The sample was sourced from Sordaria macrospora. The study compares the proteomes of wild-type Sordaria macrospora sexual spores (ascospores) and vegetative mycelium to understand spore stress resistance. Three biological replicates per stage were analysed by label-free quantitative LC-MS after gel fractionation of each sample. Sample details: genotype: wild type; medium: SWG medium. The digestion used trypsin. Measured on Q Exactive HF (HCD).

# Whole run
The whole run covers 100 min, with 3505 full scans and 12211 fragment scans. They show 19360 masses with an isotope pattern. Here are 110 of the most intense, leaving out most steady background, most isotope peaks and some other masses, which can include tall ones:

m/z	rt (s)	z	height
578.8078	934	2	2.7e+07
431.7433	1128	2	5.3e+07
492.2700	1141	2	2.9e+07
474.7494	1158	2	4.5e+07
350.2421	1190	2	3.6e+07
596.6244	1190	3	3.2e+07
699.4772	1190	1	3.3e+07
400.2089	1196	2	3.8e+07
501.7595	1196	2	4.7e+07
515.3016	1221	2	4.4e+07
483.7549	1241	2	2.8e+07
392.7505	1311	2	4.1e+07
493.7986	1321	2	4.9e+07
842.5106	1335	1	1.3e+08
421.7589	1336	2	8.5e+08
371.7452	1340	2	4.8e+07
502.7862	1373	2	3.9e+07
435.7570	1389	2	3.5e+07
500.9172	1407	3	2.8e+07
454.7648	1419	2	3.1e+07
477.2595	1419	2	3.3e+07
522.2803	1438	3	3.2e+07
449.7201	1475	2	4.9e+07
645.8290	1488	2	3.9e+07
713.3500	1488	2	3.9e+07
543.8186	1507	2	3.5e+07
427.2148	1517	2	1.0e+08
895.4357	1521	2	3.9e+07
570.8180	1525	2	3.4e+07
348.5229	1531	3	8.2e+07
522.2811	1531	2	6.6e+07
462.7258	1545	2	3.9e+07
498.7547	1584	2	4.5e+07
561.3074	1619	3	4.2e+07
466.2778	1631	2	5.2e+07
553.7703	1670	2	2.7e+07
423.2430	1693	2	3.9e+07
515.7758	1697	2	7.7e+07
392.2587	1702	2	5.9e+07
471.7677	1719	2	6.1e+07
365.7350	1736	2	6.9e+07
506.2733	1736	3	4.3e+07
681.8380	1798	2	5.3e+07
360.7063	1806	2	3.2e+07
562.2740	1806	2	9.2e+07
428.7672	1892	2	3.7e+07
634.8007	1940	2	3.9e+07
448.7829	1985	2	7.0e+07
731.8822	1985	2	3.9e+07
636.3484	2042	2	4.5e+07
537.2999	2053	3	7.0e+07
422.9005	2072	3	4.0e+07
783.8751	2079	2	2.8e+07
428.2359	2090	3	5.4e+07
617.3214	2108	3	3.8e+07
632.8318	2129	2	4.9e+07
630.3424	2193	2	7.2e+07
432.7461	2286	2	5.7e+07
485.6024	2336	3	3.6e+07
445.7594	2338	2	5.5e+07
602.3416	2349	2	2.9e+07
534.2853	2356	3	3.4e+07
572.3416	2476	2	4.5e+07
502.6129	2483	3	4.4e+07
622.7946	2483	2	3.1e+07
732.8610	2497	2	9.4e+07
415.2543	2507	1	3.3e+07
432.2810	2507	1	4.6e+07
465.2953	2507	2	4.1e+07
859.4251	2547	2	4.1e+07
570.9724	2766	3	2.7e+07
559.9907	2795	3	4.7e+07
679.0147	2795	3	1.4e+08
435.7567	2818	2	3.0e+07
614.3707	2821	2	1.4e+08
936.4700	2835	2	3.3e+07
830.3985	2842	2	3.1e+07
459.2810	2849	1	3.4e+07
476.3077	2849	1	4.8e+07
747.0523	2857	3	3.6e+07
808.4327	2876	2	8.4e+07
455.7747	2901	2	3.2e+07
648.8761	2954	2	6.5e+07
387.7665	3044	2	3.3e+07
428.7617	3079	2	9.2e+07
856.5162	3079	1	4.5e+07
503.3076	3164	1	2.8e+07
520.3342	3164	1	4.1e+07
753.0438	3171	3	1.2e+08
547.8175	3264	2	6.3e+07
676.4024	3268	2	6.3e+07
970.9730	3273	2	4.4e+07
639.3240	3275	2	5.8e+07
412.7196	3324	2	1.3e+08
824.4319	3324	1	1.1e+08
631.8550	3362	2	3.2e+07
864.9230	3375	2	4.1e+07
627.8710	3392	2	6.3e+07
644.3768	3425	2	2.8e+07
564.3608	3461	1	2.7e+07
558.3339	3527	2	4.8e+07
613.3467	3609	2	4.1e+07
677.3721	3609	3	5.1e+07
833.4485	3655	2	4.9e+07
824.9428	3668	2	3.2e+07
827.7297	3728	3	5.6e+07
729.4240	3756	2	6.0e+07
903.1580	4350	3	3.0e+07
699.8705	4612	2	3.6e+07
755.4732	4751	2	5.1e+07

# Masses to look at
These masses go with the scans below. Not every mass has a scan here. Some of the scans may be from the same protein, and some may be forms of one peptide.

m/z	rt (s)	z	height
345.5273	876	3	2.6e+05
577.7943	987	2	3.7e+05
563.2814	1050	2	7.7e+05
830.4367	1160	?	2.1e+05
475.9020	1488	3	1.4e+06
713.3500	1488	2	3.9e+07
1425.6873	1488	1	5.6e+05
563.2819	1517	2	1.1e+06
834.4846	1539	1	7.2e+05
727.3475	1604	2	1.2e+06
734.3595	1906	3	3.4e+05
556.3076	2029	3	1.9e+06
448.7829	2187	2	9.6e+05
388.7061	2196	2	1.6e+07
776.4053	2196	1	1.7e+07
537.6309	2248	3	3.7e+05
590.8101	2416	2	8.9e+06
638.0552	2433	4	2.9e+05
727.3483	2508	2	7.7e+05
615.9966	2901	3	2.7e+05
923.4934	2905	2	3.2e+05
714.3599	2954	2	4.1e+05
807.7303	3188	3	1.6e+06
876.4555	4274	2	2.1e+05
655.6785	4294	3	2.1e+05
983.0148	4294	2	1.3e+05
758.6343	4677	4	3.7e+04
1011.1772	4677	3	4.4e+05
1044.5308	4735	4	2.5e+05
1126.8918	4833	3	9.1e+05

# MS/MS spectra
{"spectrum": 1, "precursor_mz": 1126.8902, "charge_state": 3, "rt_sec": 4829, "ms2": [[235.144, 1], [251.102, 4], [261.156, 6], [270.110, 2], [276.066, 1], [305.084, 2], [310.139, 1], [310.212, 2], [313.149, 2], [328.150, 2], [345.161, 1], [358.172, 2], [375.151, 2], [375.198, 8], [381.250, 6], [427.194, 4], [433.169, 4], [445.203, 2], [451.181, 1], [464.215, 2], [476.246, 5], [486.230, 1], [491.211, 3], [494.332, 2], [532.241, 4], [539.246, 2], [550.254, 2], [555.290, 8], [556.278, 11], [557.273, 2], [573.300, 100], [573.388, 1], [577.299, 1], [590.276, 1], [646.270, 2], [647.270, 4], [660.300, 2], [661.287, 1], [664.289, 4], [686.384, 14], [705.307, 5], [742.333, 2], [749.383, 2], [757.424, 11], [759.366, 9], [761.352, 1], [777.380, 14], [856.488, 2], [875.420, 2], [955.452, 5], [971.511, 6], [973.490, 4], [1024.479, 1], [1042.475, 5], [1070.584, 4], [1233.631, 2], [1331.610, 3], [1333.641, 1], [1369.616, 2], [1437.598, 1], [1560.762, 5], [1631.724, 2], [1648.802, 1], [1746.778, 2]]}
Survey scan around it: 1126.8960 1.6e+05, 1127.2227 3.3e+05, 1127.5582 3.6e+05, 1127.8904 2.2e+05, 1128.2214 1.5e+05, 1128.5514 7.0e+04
Marked peaks: y2 = 261.156; y3 = 375.198; y4 = 476.246; y5 = 573.300; y6 = 686.384; y7 = 757.424; y8 = 856.488; y9 = 971.511; y10 = 1070.584; y11 = 1233.631; y14 = 1560.762; b4 = 451.181; b5 = 550.254; b6 = 664.289; b7 = 777.380; b9 = 973.490; y3-NH3 = 358.172; y5-H2O = 555.290; y5-NH3 = 556.278; b3-H2O = 270.110; b4-H2O = 433.169; b5-H2O = 532.241; b6-NH3 = 647.270; b7-H2O = 759.366; a7 = 749.383; int(SY) = 251.102; int(C[Carbamidomethyl]D) = 276.066; int(PTE-H2O) = 310.139; int(IPV) = 310.212; int(PTN) = 313.149; int(PTE) = 328.150; int(ALC[Carbamidomethyl]) = 345.161; int(PVIA) = 381.250; int(PTNN) = 427.194; int(SYVN) = 464.215; int(PTEY) = 491.211; int(PVIAL) = 494.332; int(PTEYVD) = 705.307
Proposed peptide: EASYVNIPVIALC[Carbamidomethyl]DADSPTEYVDVAIPTNNK 99%
From: Small ribosomal subunit protein uS2 (RPS0, A0A8S8ZKC6)

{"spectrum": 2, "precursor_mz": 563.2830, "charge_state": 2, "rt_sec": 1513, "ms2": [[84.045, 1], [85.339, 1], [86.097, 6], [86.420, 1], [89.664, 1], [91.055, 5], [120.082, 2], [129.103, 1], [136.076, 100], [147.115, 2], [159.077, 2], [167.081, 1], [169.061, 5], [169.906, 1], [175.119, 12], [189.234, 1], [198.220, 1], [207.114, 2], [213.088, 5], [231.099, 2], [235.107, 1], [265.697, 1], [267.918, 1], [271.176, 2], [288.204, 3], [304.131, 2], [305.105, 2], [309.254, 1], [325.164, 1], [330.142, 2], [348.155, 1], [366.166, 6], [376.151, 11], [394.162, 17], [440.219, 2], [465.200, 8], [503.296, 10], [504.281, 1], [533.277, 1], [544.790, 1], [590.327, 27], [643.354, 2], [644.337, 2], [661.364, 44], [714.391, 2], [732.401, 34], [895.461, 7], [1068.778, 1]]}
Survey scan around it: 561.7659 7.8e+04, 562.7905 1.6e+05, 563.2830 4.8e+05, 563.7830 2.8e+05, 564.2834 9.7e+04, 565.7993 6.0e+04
Marked peaks: y1 = 175.119; y2 = 288.204; y4 = 503.296; y5 = 590.327; y6 = 661.364; y7 = 732.401; y8 = 895.461; b2 = 231.099; b3 = 394.162; b4 = 465.200; y2-NH3 = 271.176; y6-H2O = 643.354; y6-NH3 = 644.337; y7-H2O = 714.391; b2-H2O = 213.088; b3-H2O = 376.151; a3 = 366.166; int(AS) = 159.077; int(YA-CO) = 207.114; int(YA) = 235.107; Imm-Q-NH3 = 84.045; Imm-L/I = 86.097; Imm-Y = 136.076
Proposed peptide: [Formyl]-TTYAASSQIR 85%; alternatively something unlisted 15%
From: Small ribosomal subunit protein eS1 (RPS1, A0A8S8ZXF1)

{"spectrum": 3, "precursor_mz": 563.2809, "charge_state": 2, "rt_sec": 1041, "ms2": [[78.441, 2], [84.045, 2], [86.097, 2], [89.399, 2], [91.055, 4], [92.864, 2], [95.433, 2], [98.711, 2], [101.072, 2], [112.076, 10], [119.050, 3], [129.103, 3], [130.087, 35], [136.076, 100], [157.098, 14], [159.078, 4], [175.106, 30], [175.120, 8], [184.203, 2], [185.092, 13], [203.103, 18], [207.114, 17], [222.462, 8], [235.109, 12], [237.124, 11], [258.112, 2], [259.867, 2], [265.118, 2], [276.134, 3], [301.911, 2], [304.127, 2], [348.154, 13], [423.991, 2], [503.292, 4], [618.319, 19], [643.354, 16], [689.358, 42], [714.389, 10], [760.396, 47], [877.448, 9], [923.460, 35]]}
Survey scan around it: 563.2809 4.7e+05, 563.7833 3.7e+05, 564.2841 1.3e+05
Marked peaks: y1 = 175.120; y4 = 503.292; y5 = 618.319; y6 = 689.358; y7 = 760.396; y8 = 923.460; b2 = 203.103; b2-H2O = 185.092; b3-H2O = 348.154; a2 = 175.106; int(YA-CO) = 207.114; int(YA) = 235.109; int(TY-CO) = 237.124; int(TY) = 265.118; Imm-Q-NH3 = 84.045; Imm-L/I = 86.097; Imm-Q = 101.072; Imm-Y = 136.076
Proposed peptide: TTYAAS[Formyl]SQIR 85%; alternatively something unlisted 15%
From: Small ribosomal subunit protein eS1 (RPS1, A0A8S8ZXF1)

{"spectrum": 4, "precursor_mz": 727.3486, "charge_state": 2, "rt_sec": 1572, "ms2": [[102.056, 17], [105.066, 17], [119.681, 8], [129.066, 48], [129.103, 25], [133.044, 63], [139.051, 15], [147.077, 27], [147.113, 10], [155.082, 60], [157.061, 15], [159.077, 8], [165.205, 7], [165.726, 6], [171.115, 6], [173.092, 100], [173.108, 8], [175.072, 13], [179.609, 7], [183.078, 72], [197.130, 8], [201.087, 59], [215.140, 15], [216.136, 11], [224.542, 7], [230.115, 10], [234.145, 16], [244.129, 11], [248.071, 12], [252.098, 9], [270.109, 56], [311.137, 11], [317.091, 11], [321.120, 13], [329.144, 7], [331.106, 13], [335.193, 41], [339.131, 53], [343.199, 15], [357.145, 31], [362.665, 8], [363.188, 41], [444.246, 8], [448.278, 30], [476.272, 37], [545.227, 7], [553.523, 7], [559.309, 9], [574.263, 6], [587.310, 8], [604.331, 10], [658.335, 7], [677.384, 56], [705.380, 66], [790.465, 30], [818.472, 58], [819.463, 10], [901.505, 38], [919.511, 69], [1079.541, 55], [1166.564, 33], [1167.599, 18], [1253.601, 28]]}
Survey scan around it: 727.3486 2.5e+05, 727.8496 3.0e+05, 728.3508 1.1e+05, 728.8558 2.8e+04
Marked peaks: y1 = 147.113; y2 = 234.145; y3 = 363.188; y4 = 476.272; y5 = 604.331; y6 = 705.380; y8 = 919.511; y9 = 1079.541; y10 = 1166.564; y11 = 1253.601; b2 = 201.087; y1-H2O = 129.103; y2-H2O = 216.136; y5-NH3 = 587.310; y8-H2O = 901.505; b2-H2O = 183.078; b3-H2O = 270.109; b4-H2O = 357.145; a1 = 102.056; a2 = 173.092; int(SS-CO) = 147.077; int(SS-H2O) = 157.061; int(AS) = 159.077; int(SS) = 175.072; int(TL-H2O) = 197.130; int(TL) = 215.140; int(TQ) = 230.115; int(SC[Carbamidomethyl]) = 248.071; int(LTQ) = 343.199; int(TLTQ) = 444.246; Imm-C(cam) = 133.044
Proposed peptide: EASSC[Carbamidomethyl]TLTQLT[Formyl]SK 40%; alternatively EASSC[Carbamidomethyl]T[Formyl]LTQLTSK 30%; alternatively EASSC[Carbamidomethyl]TLT[Formyl]QLTSK 10%; alternatively EASSC[Carbamidomethyl]TLTQLTS[Formyl]K 5%
From: Small ribosomal subunit protein eS1 (RPS1, A0A8S8ZXF1)

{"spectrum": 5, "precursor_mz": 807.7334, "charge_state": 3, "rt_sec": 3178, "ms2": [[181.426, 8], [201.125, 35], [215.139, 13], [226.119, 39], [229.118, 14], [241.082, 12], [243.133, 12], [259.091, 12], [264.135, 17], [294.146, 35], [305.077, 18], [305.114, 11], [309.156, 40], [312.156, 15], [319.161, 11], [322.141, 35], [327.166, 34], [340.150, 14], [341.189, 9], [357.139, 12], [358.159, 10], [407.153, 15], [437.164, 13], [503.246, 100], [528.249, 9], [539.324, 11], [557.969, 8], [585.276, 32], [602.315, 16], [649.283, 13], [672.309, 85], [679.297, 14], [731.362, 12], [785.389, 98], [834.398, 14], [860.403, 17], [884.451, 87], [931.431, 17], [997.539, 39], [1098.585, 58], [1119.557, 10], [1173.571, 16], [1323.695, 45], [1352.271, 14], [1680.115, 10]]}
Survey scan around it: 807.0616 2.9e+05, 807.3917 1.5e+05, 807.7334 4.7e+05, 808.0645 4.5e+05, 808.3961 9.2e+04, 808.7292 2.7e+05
Marked peaks: y3 = 319.161; y5 = 503.246; y6 = 602.315; y7 = 731.362; y8 = 860.403; y9 = 931.431; y11 = 1173.571; b7 = 834.398; b10 = 1119.557; y15-H2O++ = 785.389; b6-H2O++ = 327.166; int(VEE-H2O) = 340.150; int(PSGD) = 357.139; int(VEE) = 358.159
Proposed peptide: KEEIGNYVSVEELAEEVPSGDK 90%
From: proteasome endopeptidase complex (SMACR_04903, A0A8S8ZRG3)

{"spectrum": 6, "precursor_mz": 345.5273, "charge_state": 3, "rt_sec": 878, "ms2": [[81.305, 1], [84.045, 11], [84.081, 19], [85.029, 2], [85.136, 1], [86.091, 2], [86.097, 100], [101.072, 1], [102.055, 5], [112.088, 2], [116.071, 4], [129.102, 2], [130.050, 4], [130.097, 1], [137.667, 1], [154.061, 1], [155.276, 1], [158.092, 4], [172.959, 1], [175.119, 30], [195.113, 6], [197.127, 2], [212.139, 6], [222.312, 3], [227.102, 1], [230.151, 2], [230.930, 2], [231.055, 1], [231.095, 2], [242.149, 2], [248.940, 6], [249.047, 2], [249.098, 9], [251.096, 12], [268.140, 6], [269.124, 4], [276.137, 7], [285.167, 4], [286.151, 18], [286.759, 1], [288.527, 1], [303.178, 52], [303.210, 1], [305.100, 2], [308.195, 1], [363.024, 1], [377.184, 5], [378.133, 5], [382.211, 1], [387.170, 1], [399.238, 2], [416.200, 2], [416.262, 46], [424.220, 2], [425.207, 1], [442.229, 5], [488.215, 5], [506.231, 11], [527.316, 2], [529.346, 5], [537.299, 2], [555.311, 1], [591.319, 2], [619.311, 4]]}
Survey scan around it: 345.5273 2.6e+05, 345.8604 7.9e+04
Marked peaks: y1 = 175.119; y2 = 303.178; y3 = 416.262; y4 = 529.346; b2 = 276.137; b3 = 377.184; b4 = 506.231; b5 = 619.311; y1-NH3 = 158.092; y2-H2O = 285.167; y2-NH3 = 286.151; y3-NH3 = 399.238; b2-CH4SO = 212.139; b4-CH4SO = 442.229; b4-H2O = 488.215; b5-CH4SO = 555.311; a5 = 591.319; int(IQ) = 242.149; int(M[Oxidation]TE) = 378.133; Imm-E-H2O = 84.045; Imm-K-NH3 = 84.081; Imm-L/I = 86.097; Imm-Q = 101.072; Imm-E = 102.055; Imm-R-NH3 = 112.088
Proposed peptide: KM[Oxidation]TEIIQR 99%
From: Small ribosomal subunit protein eS1 (RPS1, A0A8S8ZXF1)

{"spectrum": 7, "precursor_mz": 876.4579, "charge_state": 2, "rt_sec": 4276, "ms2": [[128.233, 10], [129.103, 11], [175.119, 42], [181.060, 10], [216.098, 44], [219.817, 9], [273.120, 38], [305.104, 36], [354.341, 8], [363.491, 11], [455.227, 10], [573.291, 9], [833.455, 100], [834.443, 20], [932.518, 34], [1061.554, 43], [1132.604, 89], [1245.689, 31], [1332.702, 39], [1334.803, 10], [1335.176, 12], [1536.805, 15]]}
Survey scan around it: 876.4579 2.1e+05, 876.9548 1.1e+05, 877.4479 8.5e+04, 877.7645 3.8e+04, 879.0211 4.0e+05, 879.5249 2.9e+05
Marked peaks: y1 = 175.119; y7 = 833.455; y8 = 932.518; y9 = 1061.554; y10 = 1132.604; y11 = 1245.689; y12 = 1332.702; y14 = 1536.805; b2 = 216.098; b3 = 273.120
Proposed peptide: SQGFSIAEVPISFVDR 99%
From: Dolichol-phosphate mannosyltransferase subunit 1 (SMACR_08577, A0A8S8ZQR8)

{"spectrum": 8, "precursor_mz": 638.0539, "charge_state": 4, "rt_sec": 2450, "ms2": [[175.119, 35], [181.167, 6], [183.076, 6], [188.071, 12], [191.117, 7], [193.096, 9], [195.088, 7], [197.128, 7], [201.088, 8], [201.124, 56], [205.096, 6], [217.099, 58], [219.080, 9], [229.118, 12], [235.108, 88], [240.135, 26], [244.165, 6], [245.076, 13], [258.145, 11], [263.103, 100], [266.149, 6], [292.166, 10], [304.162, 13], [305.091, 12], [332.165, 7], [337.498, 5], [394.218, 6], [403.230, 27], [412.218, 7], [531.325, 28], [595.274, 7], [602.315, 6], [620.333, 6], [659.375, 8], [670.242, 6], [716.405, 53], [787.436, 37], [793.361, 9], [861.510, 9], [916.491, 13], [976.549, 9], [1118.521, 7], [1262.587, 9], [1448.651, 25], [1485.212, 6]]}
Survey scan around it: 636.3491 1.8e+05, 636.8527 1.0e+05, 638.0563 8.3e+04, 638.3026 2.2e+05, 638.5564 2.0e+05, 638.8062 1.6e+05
Marked peaks: y1 = 175.119; y2 = 304.162; y3 = 403.230; y4 = 531.325; y5 = 659.375; y6 = 716.405; y7 = 787.436; y7++ = 394.218; y8 = 916.491; y12 = 1262.587; y14 = 1448.651; y15++ = 793.361; b2 = 263.103; a2 = 235.108; int(EA-H2O) = 183.076; int(HG) = 195.088; int(EA) = 201.088; int(SL) = 201.124; int(M[Oxidation]A) = 219.080; int(DL) = 229.118; int(LGS-H2O) = 240.135; int(DE) = 245.076; int(LGS) = 258.145; int(LM[Oxidation]A) = 332.165
Proposed peptide: FDLGSLM[Oxidation]ALHGESGSDEAGQKVER 99%
From: Small ribosomal subunit protein eS1 (RPS1, A0A8S8ZXF1)

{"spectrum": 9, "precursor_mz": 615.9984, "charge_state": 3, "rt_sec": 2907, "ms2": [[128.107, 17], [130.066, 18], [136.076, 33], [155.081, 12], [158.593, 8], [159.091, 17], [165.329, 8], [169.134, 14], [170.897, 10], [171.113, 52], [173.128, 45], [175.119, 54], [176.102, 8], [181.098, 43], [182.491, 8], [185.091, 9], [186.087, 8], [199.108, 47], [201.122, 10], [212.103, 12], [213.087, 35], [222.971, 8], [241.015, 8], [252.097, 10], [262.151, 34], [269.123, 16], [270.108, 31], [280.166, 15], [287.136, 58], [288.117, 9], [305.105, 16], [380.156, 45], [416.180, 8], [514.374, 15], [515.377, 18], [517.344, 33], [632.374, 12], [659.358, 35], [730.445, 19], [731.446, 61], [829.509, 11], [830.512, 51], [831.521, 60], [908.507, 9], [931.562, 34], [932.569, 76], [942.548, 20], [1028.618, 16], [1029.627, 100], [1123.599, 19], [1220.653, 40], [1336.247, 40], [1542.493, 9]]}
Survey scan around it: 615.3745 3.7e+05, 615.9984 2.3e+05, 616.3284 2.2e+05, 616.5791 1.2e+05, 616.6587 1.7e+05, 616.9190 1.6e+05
Marked peaks: y1 = 175.119; y4 = 517.344; y5 = 632.374; y7 = 908.507; y10 = 1123.599; y11 = 1220.653; y12++ = 659.358; b3 = 288.117; b4 = 416.180; b2-H2O = 213.087; b3-H2O = 270.108; int(PGG) = 212.103; int(TGQ-H2O) = 269.123; int(TGQ) = 287.136; Imm-Y = 136.076
Proposed peptide: [Acetyl]-STGQIPPGGTYLDTLKR 99%
From: Glycolipid transfer protein domain-containing protein (SMACR_01205, A0A8S8ZVZ2)

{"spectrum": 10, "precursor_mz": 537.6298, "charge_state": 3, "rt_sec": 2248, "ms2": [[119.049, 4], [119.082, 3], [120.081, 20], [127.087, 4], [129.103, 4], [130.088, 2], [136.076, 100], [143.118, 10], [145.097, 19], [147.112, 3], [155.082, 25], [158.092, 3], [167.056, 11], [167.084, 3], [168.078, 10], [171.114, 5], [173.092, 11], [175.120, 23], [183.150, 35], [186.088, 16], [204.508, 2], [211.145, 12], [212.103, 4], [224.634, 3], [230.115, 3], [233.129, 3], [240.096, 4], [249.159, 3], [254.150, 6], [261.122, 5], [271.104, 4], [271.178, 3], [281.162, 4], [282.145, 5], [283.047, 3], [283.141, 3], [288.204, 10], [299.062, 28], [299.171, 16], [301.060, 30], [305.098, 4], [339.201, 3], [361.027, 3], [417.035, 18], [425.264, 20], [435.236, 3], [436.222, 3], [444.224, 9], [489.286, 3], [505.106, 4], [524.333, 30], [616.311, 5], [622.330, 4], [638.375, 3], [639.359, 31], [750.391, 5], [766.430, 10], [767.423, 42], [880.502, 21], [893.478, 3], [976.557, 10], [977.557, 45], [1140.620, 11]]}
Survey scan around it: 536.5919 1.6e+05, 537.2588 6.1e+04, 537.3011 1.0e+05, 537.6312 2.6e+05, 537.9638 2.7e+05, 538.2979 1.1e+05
Marked peaks: y1 = 175.120; y2 = 288.204; y3 = 425.264; y4 = 524.333; y5 = 639.359; y6 = 767.423; y7 = 880.502; y8 = 977.557; y8++ = 489.286; y9 = 1140.620; b2 = 173.092; y1-NH3 = 158.092; y2-NH3 = 271.178; y5-NH3 = 622.330; y6-NH3 = 750.391; b2-H2O = 155.082; b3-H2O = 283.141; b6-H2O = 616.311; a2 = 145.097; int(GI-CO) = 143.118; int(GI) = 171.114; int(PL-CO) = 183.150; int(QG) = 186.088; int(PL) = 211.145; int(TQ-H2O) = 212.103; int(TQ) = 230.115; int(YP-CO) = 233.129; int(YP) = 261.122; int(QGI) = 299.171; Imm-Y = 136.076
Proposed peptide: ATQGIYPLQN[Deamidated]VHIR 98%
From: Small ribosomal subunit protein eS1 (RPS1, A0A8S8ZXF1)

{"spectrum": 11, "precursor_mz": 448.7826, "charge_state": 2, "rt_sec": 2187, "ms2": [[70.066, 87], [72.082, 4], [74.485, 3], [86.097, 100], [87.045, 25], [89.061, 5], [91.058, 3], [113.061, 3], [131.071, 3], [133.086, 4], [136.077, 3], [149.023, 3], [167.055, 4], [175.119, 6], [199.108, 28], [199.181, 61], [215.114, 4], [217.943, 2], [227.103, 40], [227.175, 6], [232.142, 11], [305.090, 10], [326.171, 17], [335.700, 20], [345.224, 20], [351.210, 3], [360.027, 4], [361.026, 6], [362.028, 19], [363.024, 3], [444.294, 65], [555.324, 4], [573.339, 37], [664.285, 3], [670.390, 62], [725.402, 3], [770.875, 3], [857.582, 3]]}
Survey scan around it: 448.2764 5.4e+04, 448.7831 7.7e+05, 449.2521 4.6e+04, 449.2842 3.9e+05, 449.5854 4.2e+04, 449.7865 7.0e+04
Marked peaks: y1 = 175.119; y2 = 232.142; y3 = 345.224; y4 = 444.294; y5 = 573.339; y6 = 670.390; y6++ = 335.700; b2 = 227.175; y2-NH3 = 215.114; y5-H2O = 555.324; a2 = 199.181; int(PE-CO) = 199.108; int(PE) = 227.103; int(PEV) = 326.171; Imm-P = 70.066; Imm-V = 72.082; Imm-L/I = 86.097
Proposed peptide: LIPEVIGR 99%
From: Small ribosomal subunit protein eS1 (RPS1, A0A8S8ZXF1)

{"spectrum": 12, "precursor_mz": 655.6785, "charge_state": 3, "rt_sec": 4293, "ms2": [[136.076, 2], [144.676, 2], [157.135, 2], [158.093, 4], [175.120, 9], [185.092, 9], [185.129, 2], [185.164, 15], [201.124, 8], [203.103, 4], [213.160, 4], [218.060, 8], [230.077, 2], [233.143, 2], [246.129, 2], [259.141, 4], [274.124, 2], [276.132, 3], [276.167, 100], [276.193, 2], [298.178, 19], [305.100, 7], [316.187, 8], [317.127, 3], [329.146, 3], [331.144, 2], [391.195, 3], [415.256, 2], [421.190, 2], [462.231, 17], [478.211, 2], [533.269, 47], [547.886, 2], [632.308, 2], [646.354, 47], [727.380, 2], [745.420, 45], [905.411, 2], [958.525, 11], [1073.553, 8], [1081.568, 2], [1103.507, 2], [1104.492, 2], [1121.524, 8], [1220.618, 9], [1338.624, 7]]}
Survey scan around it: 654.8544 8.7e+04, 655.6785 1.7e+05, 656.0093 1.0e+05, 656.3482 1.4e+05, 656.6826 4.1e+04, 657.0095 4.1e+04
Marked peaks: y1 = 175.120; y2 = 276.167; y3 = 391.195; y4 = 462.231; y5 = 533.269; y6 = 646.354; y7 = 745.420; y10 = 958.525; y11 = 1073.553; b2 = 203.103; b3 = 316.187; b4 = 415.256; b6 = 632.308; b11 = 1121.524; y1-NH3 = 158.093; y2-NH3 = 259.141; b2-H2O = 185.092; b3-H2O = 298.178; b7-H2O = 727.380; int(IA-CO) = 157.135; int(IA) = 185.129; int(IV-CO) = 185.164; int(IV) = 213.160; int(GC[Carbamidomethyl]) = 218.060; int(DGG) = 230.077; int(C[Carbamidomethyl]I-CO) = 246.129; int(C[Carbamidomethyl]I) = 274.124; int(VGC[Carbamidomethyl]) = 317.127; int(DGGV) = 329.146; int(GC[Carbamidomethyl]I) = 331.144; int(C[Carbamidomethyl]IF) = 421.190; int(GC[Carbamidomethyl]IF) = 478.211
Proposed peptide: TTIVGC[Carbamidomethyl]IFDGGVVIAADTR 99%
From: proteasome endopeptidase complex (SMACR_04903, A0A8S8ZRG3)

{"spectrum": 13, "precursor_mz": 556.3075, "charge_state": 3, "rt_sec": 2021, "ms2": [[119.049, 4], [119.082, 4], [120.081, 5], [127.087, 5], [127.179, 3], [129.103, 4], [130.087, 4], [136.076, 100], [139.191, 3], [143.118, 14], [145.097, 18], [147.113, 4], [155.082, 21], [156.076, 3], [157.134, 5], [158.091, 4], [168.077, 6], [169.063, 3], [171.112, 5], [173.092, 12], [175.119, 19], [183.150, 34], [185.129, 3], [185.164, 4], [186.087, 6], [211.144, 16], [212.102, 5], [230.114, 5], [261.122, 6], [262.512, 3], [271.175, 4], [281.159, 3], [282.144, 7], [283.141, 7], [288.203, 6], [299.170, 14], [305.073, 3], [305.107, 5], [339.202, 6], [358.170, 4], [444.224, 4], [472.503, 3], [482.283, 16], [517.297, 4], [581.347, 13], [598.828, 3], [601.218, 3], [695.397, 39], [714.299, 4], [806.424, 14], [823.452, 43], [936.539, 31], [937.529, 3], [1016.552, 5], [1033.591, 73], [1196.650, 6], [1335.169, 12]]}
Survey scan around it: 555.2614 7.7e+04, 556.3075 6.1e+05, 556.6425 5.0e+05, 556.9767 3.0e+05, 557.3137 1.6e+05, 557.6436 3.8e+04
Relative to scan 10, the neutral mass is about 56.03 Da heavier. The peaks in common include that scan's b2, y1 and y2. Shifted by that mass, divided by the ion's charge: that scan's y5 to 695.397, y6 to 823.452, y7 to 936.539, y8 to 1033.591, y8++ to 517.297.
Marked peaks: y1 = 175.119; y2 = 288.203; y3 = 482.283; y4 = 581.347; y5 = 695.397; y6 = 823.452; y7 = 936.539; y8 = 1033.591; y8++ = 517.297; y9 = 1196.650; y9++ = 598.828; b2 = 173.092; b4 = 358.170; y1-NH3 = 158.091; y2-NH3 = 271.175; y6-NH3 = 806.424; y8-NH3 = 1016.552; b2-H2O = 155.082; b3-H2O = 283.141; a2 = 145.097; int(GI-CO) = 143.118; int(GI) = 171.112; int(PL-CO) = 183.150; int(QG) = 186.087; int(PL) = 211.144; int(TQ-H2O) = 212.102; int(TQ) = 230.114; int(YP) = 261.122; int(QGI) = 299.170; int(PLQ) = 339.202; Imm-Y = 136.076
Proposed peptide: ATQGIYPLQNVH[Carbamidomethyl]IR 90%
From: Small ribosomal subunit protein eS1 (RPS1, A0A8S8ZXF1)

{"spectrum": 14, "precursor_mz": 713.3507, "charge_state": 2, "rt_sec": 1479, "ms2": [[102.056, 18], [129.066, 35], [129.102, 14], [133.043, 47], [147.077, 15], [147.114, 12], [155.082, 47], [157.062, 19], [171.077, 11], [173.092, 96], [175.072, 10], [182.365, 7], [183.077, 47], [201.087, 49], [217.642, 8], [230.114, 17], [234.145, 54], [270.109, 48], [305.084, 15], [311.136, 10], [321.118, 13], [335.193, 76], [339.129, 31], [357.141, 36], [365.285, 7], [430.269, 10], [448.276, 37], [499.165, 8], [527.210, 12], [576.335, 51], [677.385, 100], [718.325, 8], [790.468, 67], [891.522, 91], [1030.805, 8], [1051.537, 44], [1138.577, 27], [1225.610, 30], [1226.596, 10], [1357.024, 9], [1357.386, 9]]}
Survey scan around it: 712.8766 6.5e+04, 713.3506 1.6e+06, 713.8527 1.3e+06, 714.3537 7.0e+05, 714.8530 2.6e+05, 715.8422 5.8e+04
Marked peaks: y1 = 147.114; y2 = 234.145; y3 = 335.193; y4 = 448.276; y5 = 576.335; y6 = 677.385; y7 = 790.468; y8 = 891.522; y9 = 1051.537; y10 = 1138.577; y11 = 1225.610; b2 = 201.087; y1-H2O = 129.102; y4-H2O = 430.269; b2-H2O = 183.077; b3-H2O = 270.109; b4-H2O = 357.141; a1 = 102.056; a2 = 173.092; int(SS-CO) = 147.077; int(SS-H2O) = 157.062; int(SS) = 175.072; int(TQ) = 230.114; Imm-C(cam) = 133.043
Proposed peptide: EASSC[Carbamidomethyl]TLTQLTSK 99%
From: Small ribosomal subunit protein eS1 (RPS1, A0A8S8ZXF1)

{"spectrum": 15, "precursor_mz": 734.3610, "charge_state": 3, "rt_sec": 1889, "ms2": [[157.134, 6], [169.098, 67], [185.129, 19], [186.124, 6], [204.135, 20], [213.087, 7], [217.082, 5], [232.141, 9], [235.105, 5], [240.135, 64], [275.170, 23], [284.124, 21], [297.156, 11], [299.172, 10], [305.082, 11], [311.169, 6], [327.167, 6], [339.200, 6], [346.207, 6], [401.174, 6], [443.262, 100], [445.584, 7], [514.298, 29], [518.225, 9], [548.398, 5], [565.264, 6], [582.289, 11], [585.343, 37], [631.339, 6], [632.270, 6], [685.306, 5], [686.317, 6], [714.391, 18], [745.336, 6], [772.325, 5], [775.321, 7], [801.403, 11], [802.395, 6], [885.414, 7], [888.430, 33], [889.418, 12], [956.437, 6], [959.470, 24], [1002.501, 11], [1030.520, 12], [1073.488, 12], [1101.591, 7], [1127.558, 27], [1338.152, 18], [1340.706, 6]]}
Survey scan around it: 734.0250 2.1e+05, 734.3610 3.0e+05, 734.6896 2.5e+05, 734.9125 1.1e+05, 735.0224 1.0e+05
Marked peaks: b2 = 169.098; b3 = 240.135; b4 = 327.167; b7 = 686.317; y3-NH3++ = 217.082; a4 = 299.172
Proposed peptide: PAASPDFLDHQRLFRDC[Carbamidomethyl]R 20%; alternatively IAIWPC[Carbamidomethyl]FAM[Oxidation]THAYLAYQK with an M+1 precursor 10%; alternatively something unlisted 70%

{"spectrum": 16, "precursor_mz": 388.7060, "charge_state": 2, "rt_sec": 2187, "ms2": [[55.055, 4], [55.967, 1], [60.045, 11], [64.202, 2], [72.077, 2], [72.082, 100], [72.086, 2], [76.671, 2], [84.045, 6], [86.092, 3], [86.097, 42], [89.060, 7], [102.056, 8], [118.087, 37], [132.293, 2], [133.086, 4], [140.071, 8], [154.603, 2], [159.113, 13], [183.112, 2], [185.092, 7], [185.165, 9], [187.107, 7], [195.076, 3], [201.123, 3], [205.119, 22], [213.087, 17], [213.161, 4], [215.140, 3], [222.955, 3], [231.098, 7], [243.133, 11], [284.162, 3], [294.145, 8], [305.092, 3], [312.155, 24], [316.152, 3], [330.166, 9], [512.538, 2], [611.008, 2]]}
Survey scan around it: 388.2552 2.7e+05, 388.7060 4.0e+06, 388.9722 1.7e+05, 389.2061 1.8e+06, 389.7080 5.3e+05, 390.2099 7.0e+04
Marked peaks: y1 = 118.087; y2 = 205.119; b2 = 231.098; b3 = 330.166; y2-H2O = 187.107; y3-H2O = 316.152; b2-H2O = 213.087; b3-H2O = 312.155; a1 = 102.056; int(TV-H2O) = 183.112; int(VL-CO) = 185.165; int(TV) = 201.123; int(VL) = 213.161; int(LE-CO) = 215.140; int(LE) = 243.133; Imm-S = 60.045; Imm-V = 72.082; Imm-E-H2O = 84.045; Imm-L/I = 86.097
Proposed peptide: ETVLESV 85%; alternatively something unlisted 15%
From: Small ribosomal subunit protein eS1 (RPS1, A0A8S8ZXF1)

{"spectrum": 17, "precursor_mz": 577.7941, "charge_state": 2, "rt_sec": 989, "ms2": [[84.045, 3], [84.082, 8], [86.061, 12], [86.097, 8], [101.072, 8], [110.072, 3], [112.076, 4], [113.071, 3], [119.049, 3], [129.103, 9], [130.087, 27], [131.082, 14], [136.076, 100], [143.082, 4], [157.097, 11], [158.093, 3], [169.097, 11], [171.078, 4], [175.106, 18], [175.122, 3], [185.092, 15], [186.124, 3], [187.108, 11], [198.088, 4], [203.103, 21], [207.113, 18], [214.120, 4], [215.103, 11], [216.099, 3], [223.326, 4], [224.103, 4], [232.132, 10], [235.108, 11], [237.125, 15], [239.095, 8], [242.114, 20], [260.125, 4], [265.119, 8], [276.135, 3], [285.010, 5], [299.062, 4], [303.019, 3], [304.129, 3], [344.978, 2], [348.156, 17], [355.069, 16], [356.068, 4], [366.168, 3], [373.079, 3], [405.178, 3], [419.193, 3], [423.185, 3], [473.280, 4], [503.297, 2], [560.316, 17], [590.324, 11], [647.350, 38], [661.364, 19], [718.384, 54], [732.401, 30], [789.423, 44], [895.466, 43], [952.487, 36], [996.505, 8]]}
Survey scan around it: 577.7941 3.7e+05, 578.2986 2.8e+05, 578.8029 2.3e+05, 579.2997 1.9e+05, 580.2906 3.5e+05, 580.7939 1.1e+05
Marked peaks: no assignments
Proposed peptide: none found

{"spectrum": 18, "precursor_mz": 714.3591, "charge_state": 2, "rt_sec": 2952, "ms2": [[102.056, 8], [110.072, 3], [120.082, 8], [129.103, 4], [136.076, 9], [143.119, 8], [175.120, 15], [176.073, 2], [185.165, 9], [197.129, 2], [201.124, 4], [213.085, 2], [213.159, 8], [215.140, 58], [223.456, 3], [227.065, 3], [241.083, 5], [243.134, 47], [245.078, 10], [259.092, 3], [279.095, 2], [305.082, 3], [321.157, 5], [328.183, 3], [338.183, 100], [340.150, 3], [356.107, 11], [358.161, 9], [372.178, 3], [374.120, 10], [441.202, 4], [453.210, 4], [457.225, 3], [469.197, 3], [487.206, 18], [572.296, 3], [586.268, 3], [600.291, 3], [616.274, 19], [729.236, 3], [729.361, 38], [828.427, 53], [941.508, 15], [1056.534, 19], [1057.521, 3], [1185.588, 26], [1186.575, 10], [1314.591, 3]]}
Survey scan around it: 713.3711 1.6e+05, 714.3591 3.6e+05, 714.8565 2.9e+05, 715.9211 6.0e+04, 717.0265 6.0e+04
Marked peaks: y1 = 175.120; y2 = 338.183; y3 = 453.210; y4 = 616.274; y5 = 729.361; y6 = 828.427; y7 = 941.508; y8 = 1056.534; y9 = 1185.588; b2 = 243.134; b3 = 372.178; b4 = 487.206; b5 = 600.291; y2-NH3 = 321.157; b4-H2O = 469.197; a2 = 215.140; a5 = 572.296; int(IV-CO) = 185.165; int(IV) = 213.159; int(ED-H2O) = 227.065; int(EE-H2O) = 241.083; int(ED) = 245.078; int(EE) = 259.092; int(EDI-H2O) = 340.150; int(EED-H2O) = 356.107; int(EDI) = 358.161; int(EED) = 374.120; Imm-E = 102.056; Imm-Y = 136.076
Proposed peptide: LEEDIVIYDYR 99%
From: Thioesterase/thiol ester dehydrase-isomerase (SMACR_08235, A0A8S8ZHX8)

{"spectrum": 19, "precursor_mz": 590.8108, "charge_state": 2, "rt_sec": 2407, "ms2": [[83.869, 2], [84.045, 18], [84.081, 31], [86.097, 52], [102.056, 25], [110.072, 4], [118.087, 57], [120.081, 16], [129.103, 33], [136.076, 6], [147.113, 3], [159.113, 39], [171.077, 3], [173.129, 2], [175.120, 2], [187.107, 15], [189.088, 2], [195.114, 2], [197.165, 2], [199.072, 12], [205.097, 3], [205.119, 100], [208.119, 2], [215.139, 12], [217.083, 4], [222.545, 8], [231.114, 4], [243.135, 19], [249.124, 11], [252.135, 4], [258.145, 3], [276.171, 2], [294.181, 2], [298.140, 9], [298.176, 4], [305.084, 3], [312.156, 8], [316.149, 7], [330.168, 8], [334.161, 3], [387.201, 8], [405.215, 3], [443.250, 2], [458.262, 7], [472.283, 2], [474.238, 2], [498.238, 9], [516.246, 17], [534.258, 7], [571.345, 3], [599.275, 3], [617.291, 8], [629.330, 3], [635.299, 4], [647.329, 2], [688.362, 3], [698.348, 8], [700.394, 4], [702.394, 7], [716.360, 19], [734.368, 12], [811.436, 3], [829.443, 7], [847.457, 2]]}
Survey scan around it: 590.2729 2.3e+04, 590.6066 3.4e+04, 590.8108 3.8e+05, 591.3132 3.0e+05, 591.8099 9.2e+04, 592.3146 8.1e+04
Relative to scan 16, the neutral mass is about 404.21 Da heavier. Recurring here: scan 16's y1 and y2. Shifted by that mass: scan 16's b2 to 635.299 (b5 here), b3 to 734.368 (b6 here).
Marked peaks: y1 = 118.087; y2 = 205.119; y3 = 334.161; b3 = 405.215; b4 = 534.258; b5 = 635.299; b6 = 734.368; b7 = 847.457; y2-H2O = 187.107; y3-H2O = 316.149; b3-H2O = 387.201; b4-H2O = 516.246; b5-H2O = 617.291; b6-H2O = 716.360; b7-H2O = 829.443; a1 = 102.056; a2 = 249.124; int(ES-CO) = 189.088; int(ES-H2O) = 199.072; int(LE-CO) = 215.139; int(ES) = 217.083; int(LE) = 243.135; int(KE) = 258.145; int(FK) = 276.171; int(ETV-H2O) = 312.156; int(ETV) = 330.168; int(ETVL) = 443.250; int(KETV) = 458.262; Imm-E-H2O = 84.045; Imm-K-NH3 = 84.081; Imm-L/I = 86.097; Imm-F = 120.081
Proposed peptide: EFKETVLESV 99%
From: Small ribosomal subunit protein eS1 (RPS1, A0A8S8ZXF1)

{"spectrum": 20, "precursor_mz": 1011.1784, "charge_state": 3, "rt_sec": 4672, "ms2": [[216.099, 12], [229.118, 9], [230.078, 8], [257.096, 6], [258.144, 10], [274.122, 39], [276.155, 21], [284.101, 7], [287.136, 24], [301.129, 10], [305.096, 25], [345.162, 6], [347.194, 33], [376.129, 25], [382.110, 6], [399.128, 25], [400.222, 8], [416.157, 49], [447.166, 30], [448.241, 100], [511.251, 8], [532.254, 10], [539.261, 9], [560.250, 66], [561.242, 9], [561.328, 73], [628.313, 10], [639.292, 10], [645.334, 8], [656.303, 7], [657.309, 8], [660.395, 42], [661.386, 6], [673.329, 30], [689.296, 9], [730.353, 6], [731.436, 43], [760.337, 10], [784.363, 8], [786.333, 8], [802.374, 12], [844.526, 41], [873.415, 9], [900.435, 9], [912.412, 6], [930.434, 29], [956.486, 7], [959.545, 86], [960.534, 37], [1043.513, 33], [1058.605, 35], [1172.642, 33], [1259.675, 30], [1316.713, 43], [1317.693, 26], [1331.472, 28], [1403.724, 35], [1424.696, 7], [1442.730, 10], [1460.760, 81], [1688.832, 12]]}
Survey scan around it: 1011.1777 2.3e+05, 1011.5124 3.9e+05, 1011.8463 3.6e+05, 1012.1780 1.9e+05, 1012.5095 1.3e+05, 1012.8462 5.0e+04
Marked peaks: y2 = 276.155; y3 = 347.194; y4 = 448.241; y5 = 561.328; y6 = 660.395; y7 = 731.436; y8 = 844.526; y9 = 959.545; y10 = 1058.605; y11 = 1172.642; y12 = 1259.675; y13 = 1316.713; y14 = 1403.724; y15 = 1460.760; b2 = 274.122; b5 = 560.250; b6 = 673.329; b7 = 802.374; b8 = 873.415; b9 = 930.434; b10 = 1043.513; y2-H2O = 258.144; y15-H2O = 1442.730; b6-NH3 = 656.303; b7-H2O = 784.363; b9-H2O = 912.412; a5 = 532.254; int(SQ) = 216.099; int(DL) = 229.118; int(ND) = 230.078; int(SQA) = 287.136; int(WN) = 301.129; int(C[Carbamidomethyl]SQ) = 376.129; int(SQAI) = 400.222; int(WND) = 416.157; int(C[Carbamidomethyl]SQA) = 447.166
Proposed peptide: LC[Carbamidomethyl]SQAIEAGIWNDLGSGSNVDLAVITAEK 99%
From: proteasome endopeptidase complex (SMACR_04903, A0A8S8ZRG3)

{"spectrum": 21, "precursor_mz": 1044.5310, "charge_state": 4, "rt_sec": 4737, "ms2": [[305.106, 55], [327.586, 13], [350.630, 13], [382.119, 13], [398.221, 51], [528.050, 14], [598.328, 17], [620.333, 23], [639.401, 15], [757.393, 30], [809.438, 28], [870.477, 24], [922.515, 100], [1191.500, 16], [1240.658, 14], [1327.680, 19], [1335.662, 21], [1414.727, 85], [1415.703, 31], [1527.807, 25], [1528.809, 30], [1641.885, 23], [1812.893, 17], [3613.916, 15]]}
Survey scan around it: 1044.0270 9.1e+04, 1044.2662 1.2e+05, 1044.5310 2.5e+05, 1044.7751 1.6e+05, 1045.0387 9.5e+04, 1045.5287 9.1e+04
Marked peaks: y6 = 620.333; y7 = 757.393; y8 = 870.477; y11 = 1240.658; y12 = 1327.680; y13 = 1414.727; y14 = 1527.807; b3 = 398.221; b5 = 598.328; b7 = 809.438; b8 = 922.515; y14 13C = 1528.809
Proposed peptide: LHFISPNIWC[Carbamidomethyl]AGAGTAADTEFTTALISSQLELHSLSTGR with an M+2 precursor 90%
From: proteasome endopeptidase complex (SMACR_04903, A0A8S8ZRG3)

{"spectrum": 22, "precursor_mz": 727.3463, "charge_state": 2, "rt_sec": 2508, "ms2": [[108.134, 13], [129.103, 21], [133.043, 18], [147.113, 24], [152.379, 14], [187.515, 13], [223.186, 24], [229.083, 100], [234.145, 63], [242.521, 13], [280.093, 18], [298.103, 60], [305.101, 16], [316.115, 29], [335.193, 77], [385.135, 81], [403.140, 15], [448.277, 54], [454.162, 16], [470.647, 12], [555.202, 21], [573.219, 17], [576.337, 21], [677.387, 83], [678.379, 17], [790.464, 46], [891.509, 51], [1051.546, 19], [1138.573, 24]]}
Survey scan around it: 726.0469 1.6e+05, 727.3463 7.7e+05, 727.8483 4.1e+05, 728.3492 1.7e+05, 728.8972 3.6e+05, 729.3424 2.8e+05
Compared with scan 14, the neutral mass is about 27.99 Da heavier. Shared peaks include that scan's y3, y4, y5, y6, y7, y8, y9 and y10. Shifted by that mass: that scan's b2 to 229.083.
Marked peaks: y1 = 147.113; y2 = 234.145; y3 = 335.193; y4 = 448.277; y5 = 576.337; y6 = 677.387; y7 = 790.464; y8 = 891.509; y9 = 1051.546; y10 = 1138.573; b2 = 229.083; b3 = 316.115; b4 = 403.140; y1-H2O = 129.103; b3-H2O = 298.103; b4-H2O = 385.135; Imm-C(cam) = 133.043
Proposed peptide: [Formyl]-EASSC[Carbamidomethyl]TLTQLTSK 90%
From: Small ribosomal subunit protein eS1 (RPS1, A0A8S8ZXF1)

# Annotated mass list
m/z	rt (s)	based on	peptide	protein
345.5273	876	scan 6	KM[Oxidation]TEIIQR	RPS1
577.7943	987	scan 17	no label	-
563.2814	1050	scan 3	TTYAAS[Formyl]SQIR	RPS1
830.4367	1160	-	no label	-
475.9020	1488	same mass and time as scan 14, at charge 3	EASSC[Carbamidomethyl]TLTQLTSK	RPS1
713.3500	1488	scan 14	EASSC[Carbamidomethyl]TLTQLTSK	RPS1
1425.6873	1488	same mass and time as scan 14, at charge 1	EASSC[Carbamidomethyl]TLTQLTSK	RPS1
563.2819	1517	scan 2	[Formyl]-TTYAASSQIR	RPS1
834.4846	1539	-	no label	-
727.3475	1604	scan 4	EASSC[Carbamidomethyl]TLTQLT[Formyl]SK (site uncertain)	RPS1
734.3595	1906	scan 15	PAASPDFLDHQRLFRDC[Carbamidomethyl]R (only a guess)	-
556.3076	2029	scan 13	ATQGIYPLQNVH[Carbamidomethyl]IR	RPS1
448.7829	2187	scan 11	LIPEVIGR	RPS1
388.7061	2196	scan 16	ETVLESV	RPS1
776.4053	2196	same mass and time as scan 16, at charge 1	ETVLESV	RPS1
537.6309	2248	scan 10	ATQGIYPLQN[Deamidated]VHIR	RPS1
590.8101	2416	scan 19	EFKETVLESV	RPS1
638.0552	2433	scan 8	FDLGSLM[Oxidation]ALHGESGSDEAGQKVER	RPS1
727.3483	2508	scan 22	[Formyl]-EASSC[Carbamidomethyl]TLTQLTSK	RPS1
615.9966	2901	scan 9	[Acetyl]-STGQIPPGGTYLDTLKR	Glycolipid transfer protein domain-containing protein (A0A8S8ZVZ2)
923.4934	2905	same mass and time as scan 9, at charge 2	[Acetyl]-STGQIPPGGTYLDTLKR	Glycolipid transfer protein domain-containing protein (A0A8S8ZVZ2)
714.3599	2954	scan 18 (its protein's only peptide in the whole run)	LEEDIVIYDYR	Thioesterase/thiol ester dehydrase-isomerase (A0A8S8ZHX8) (rests on one peptide)
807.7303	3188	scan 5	KEEIGNYVSVEELAEEVPSGDK	proteasome endopeptidase complex (A0A8S8ZRG3)
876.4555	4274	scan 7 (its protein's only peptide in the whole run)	SQGFSIAEVPISFVDR	Dolichol-phosphate mannosyltransferase subunit 1 (A0A8S8ZQR8) (rests on one peptide)
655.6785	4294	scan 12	TTIVGC[Carbamidomethyl]IFDGGVVIAADTR	proteasome endopeptidase complex (A0A8S8ZRG3)
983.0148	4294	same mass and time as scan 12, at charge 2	TTIVGC[Carbamidomethyl]IFDGGVVIAADTR	proteasome endopeptidase complex (A0A8S8ZRG3)
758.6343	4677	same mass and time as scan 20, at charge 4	LC[Carbamidomethyl]SQAIEAGIWNDLGSGSNVDLAVITAEK	proteasome endopeptidase complex (A0A8S8ZRG3)
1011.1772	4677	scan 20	LC[Carbamidomethyl]SQAIEAGIWNDLGSGSNVDLAVITAEK	proteasome endopeptidase complex (A0A8S8ZRG3)
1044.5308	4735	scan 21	LHFISPNIWC[Carbamidomethyl]AGAGTAADTEFTTALISSQLELHSLSTGR with an M+2 precursor	proteasome endopeptidase complex (A0A8S8ZRG3)
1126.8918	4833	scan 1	EASYVNIPVIALC[Carbamidomethyl]DADSPTEYVDVAIPTNNK	RPS0

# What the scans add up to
- Scans 2, 3, 4, 6, 8, 10, 11, 13, 14, 16, 19 and 22: 8 peptides of Small ribosomal subunit protein eS1 (RPS1, A0A8S8ZXF1). These scans cover residues 153-162, 167-195, 200-213 and 223-256 of its 256 residues.
- Scans 5, 12, 20 and 21: 4 peptides of proteasome endopeptidase complex (SMACR_04903, A0A8S8ZRG3). These scans cover residues 30-48, 63-101, 183-211 and 248-269 of its 274 residues.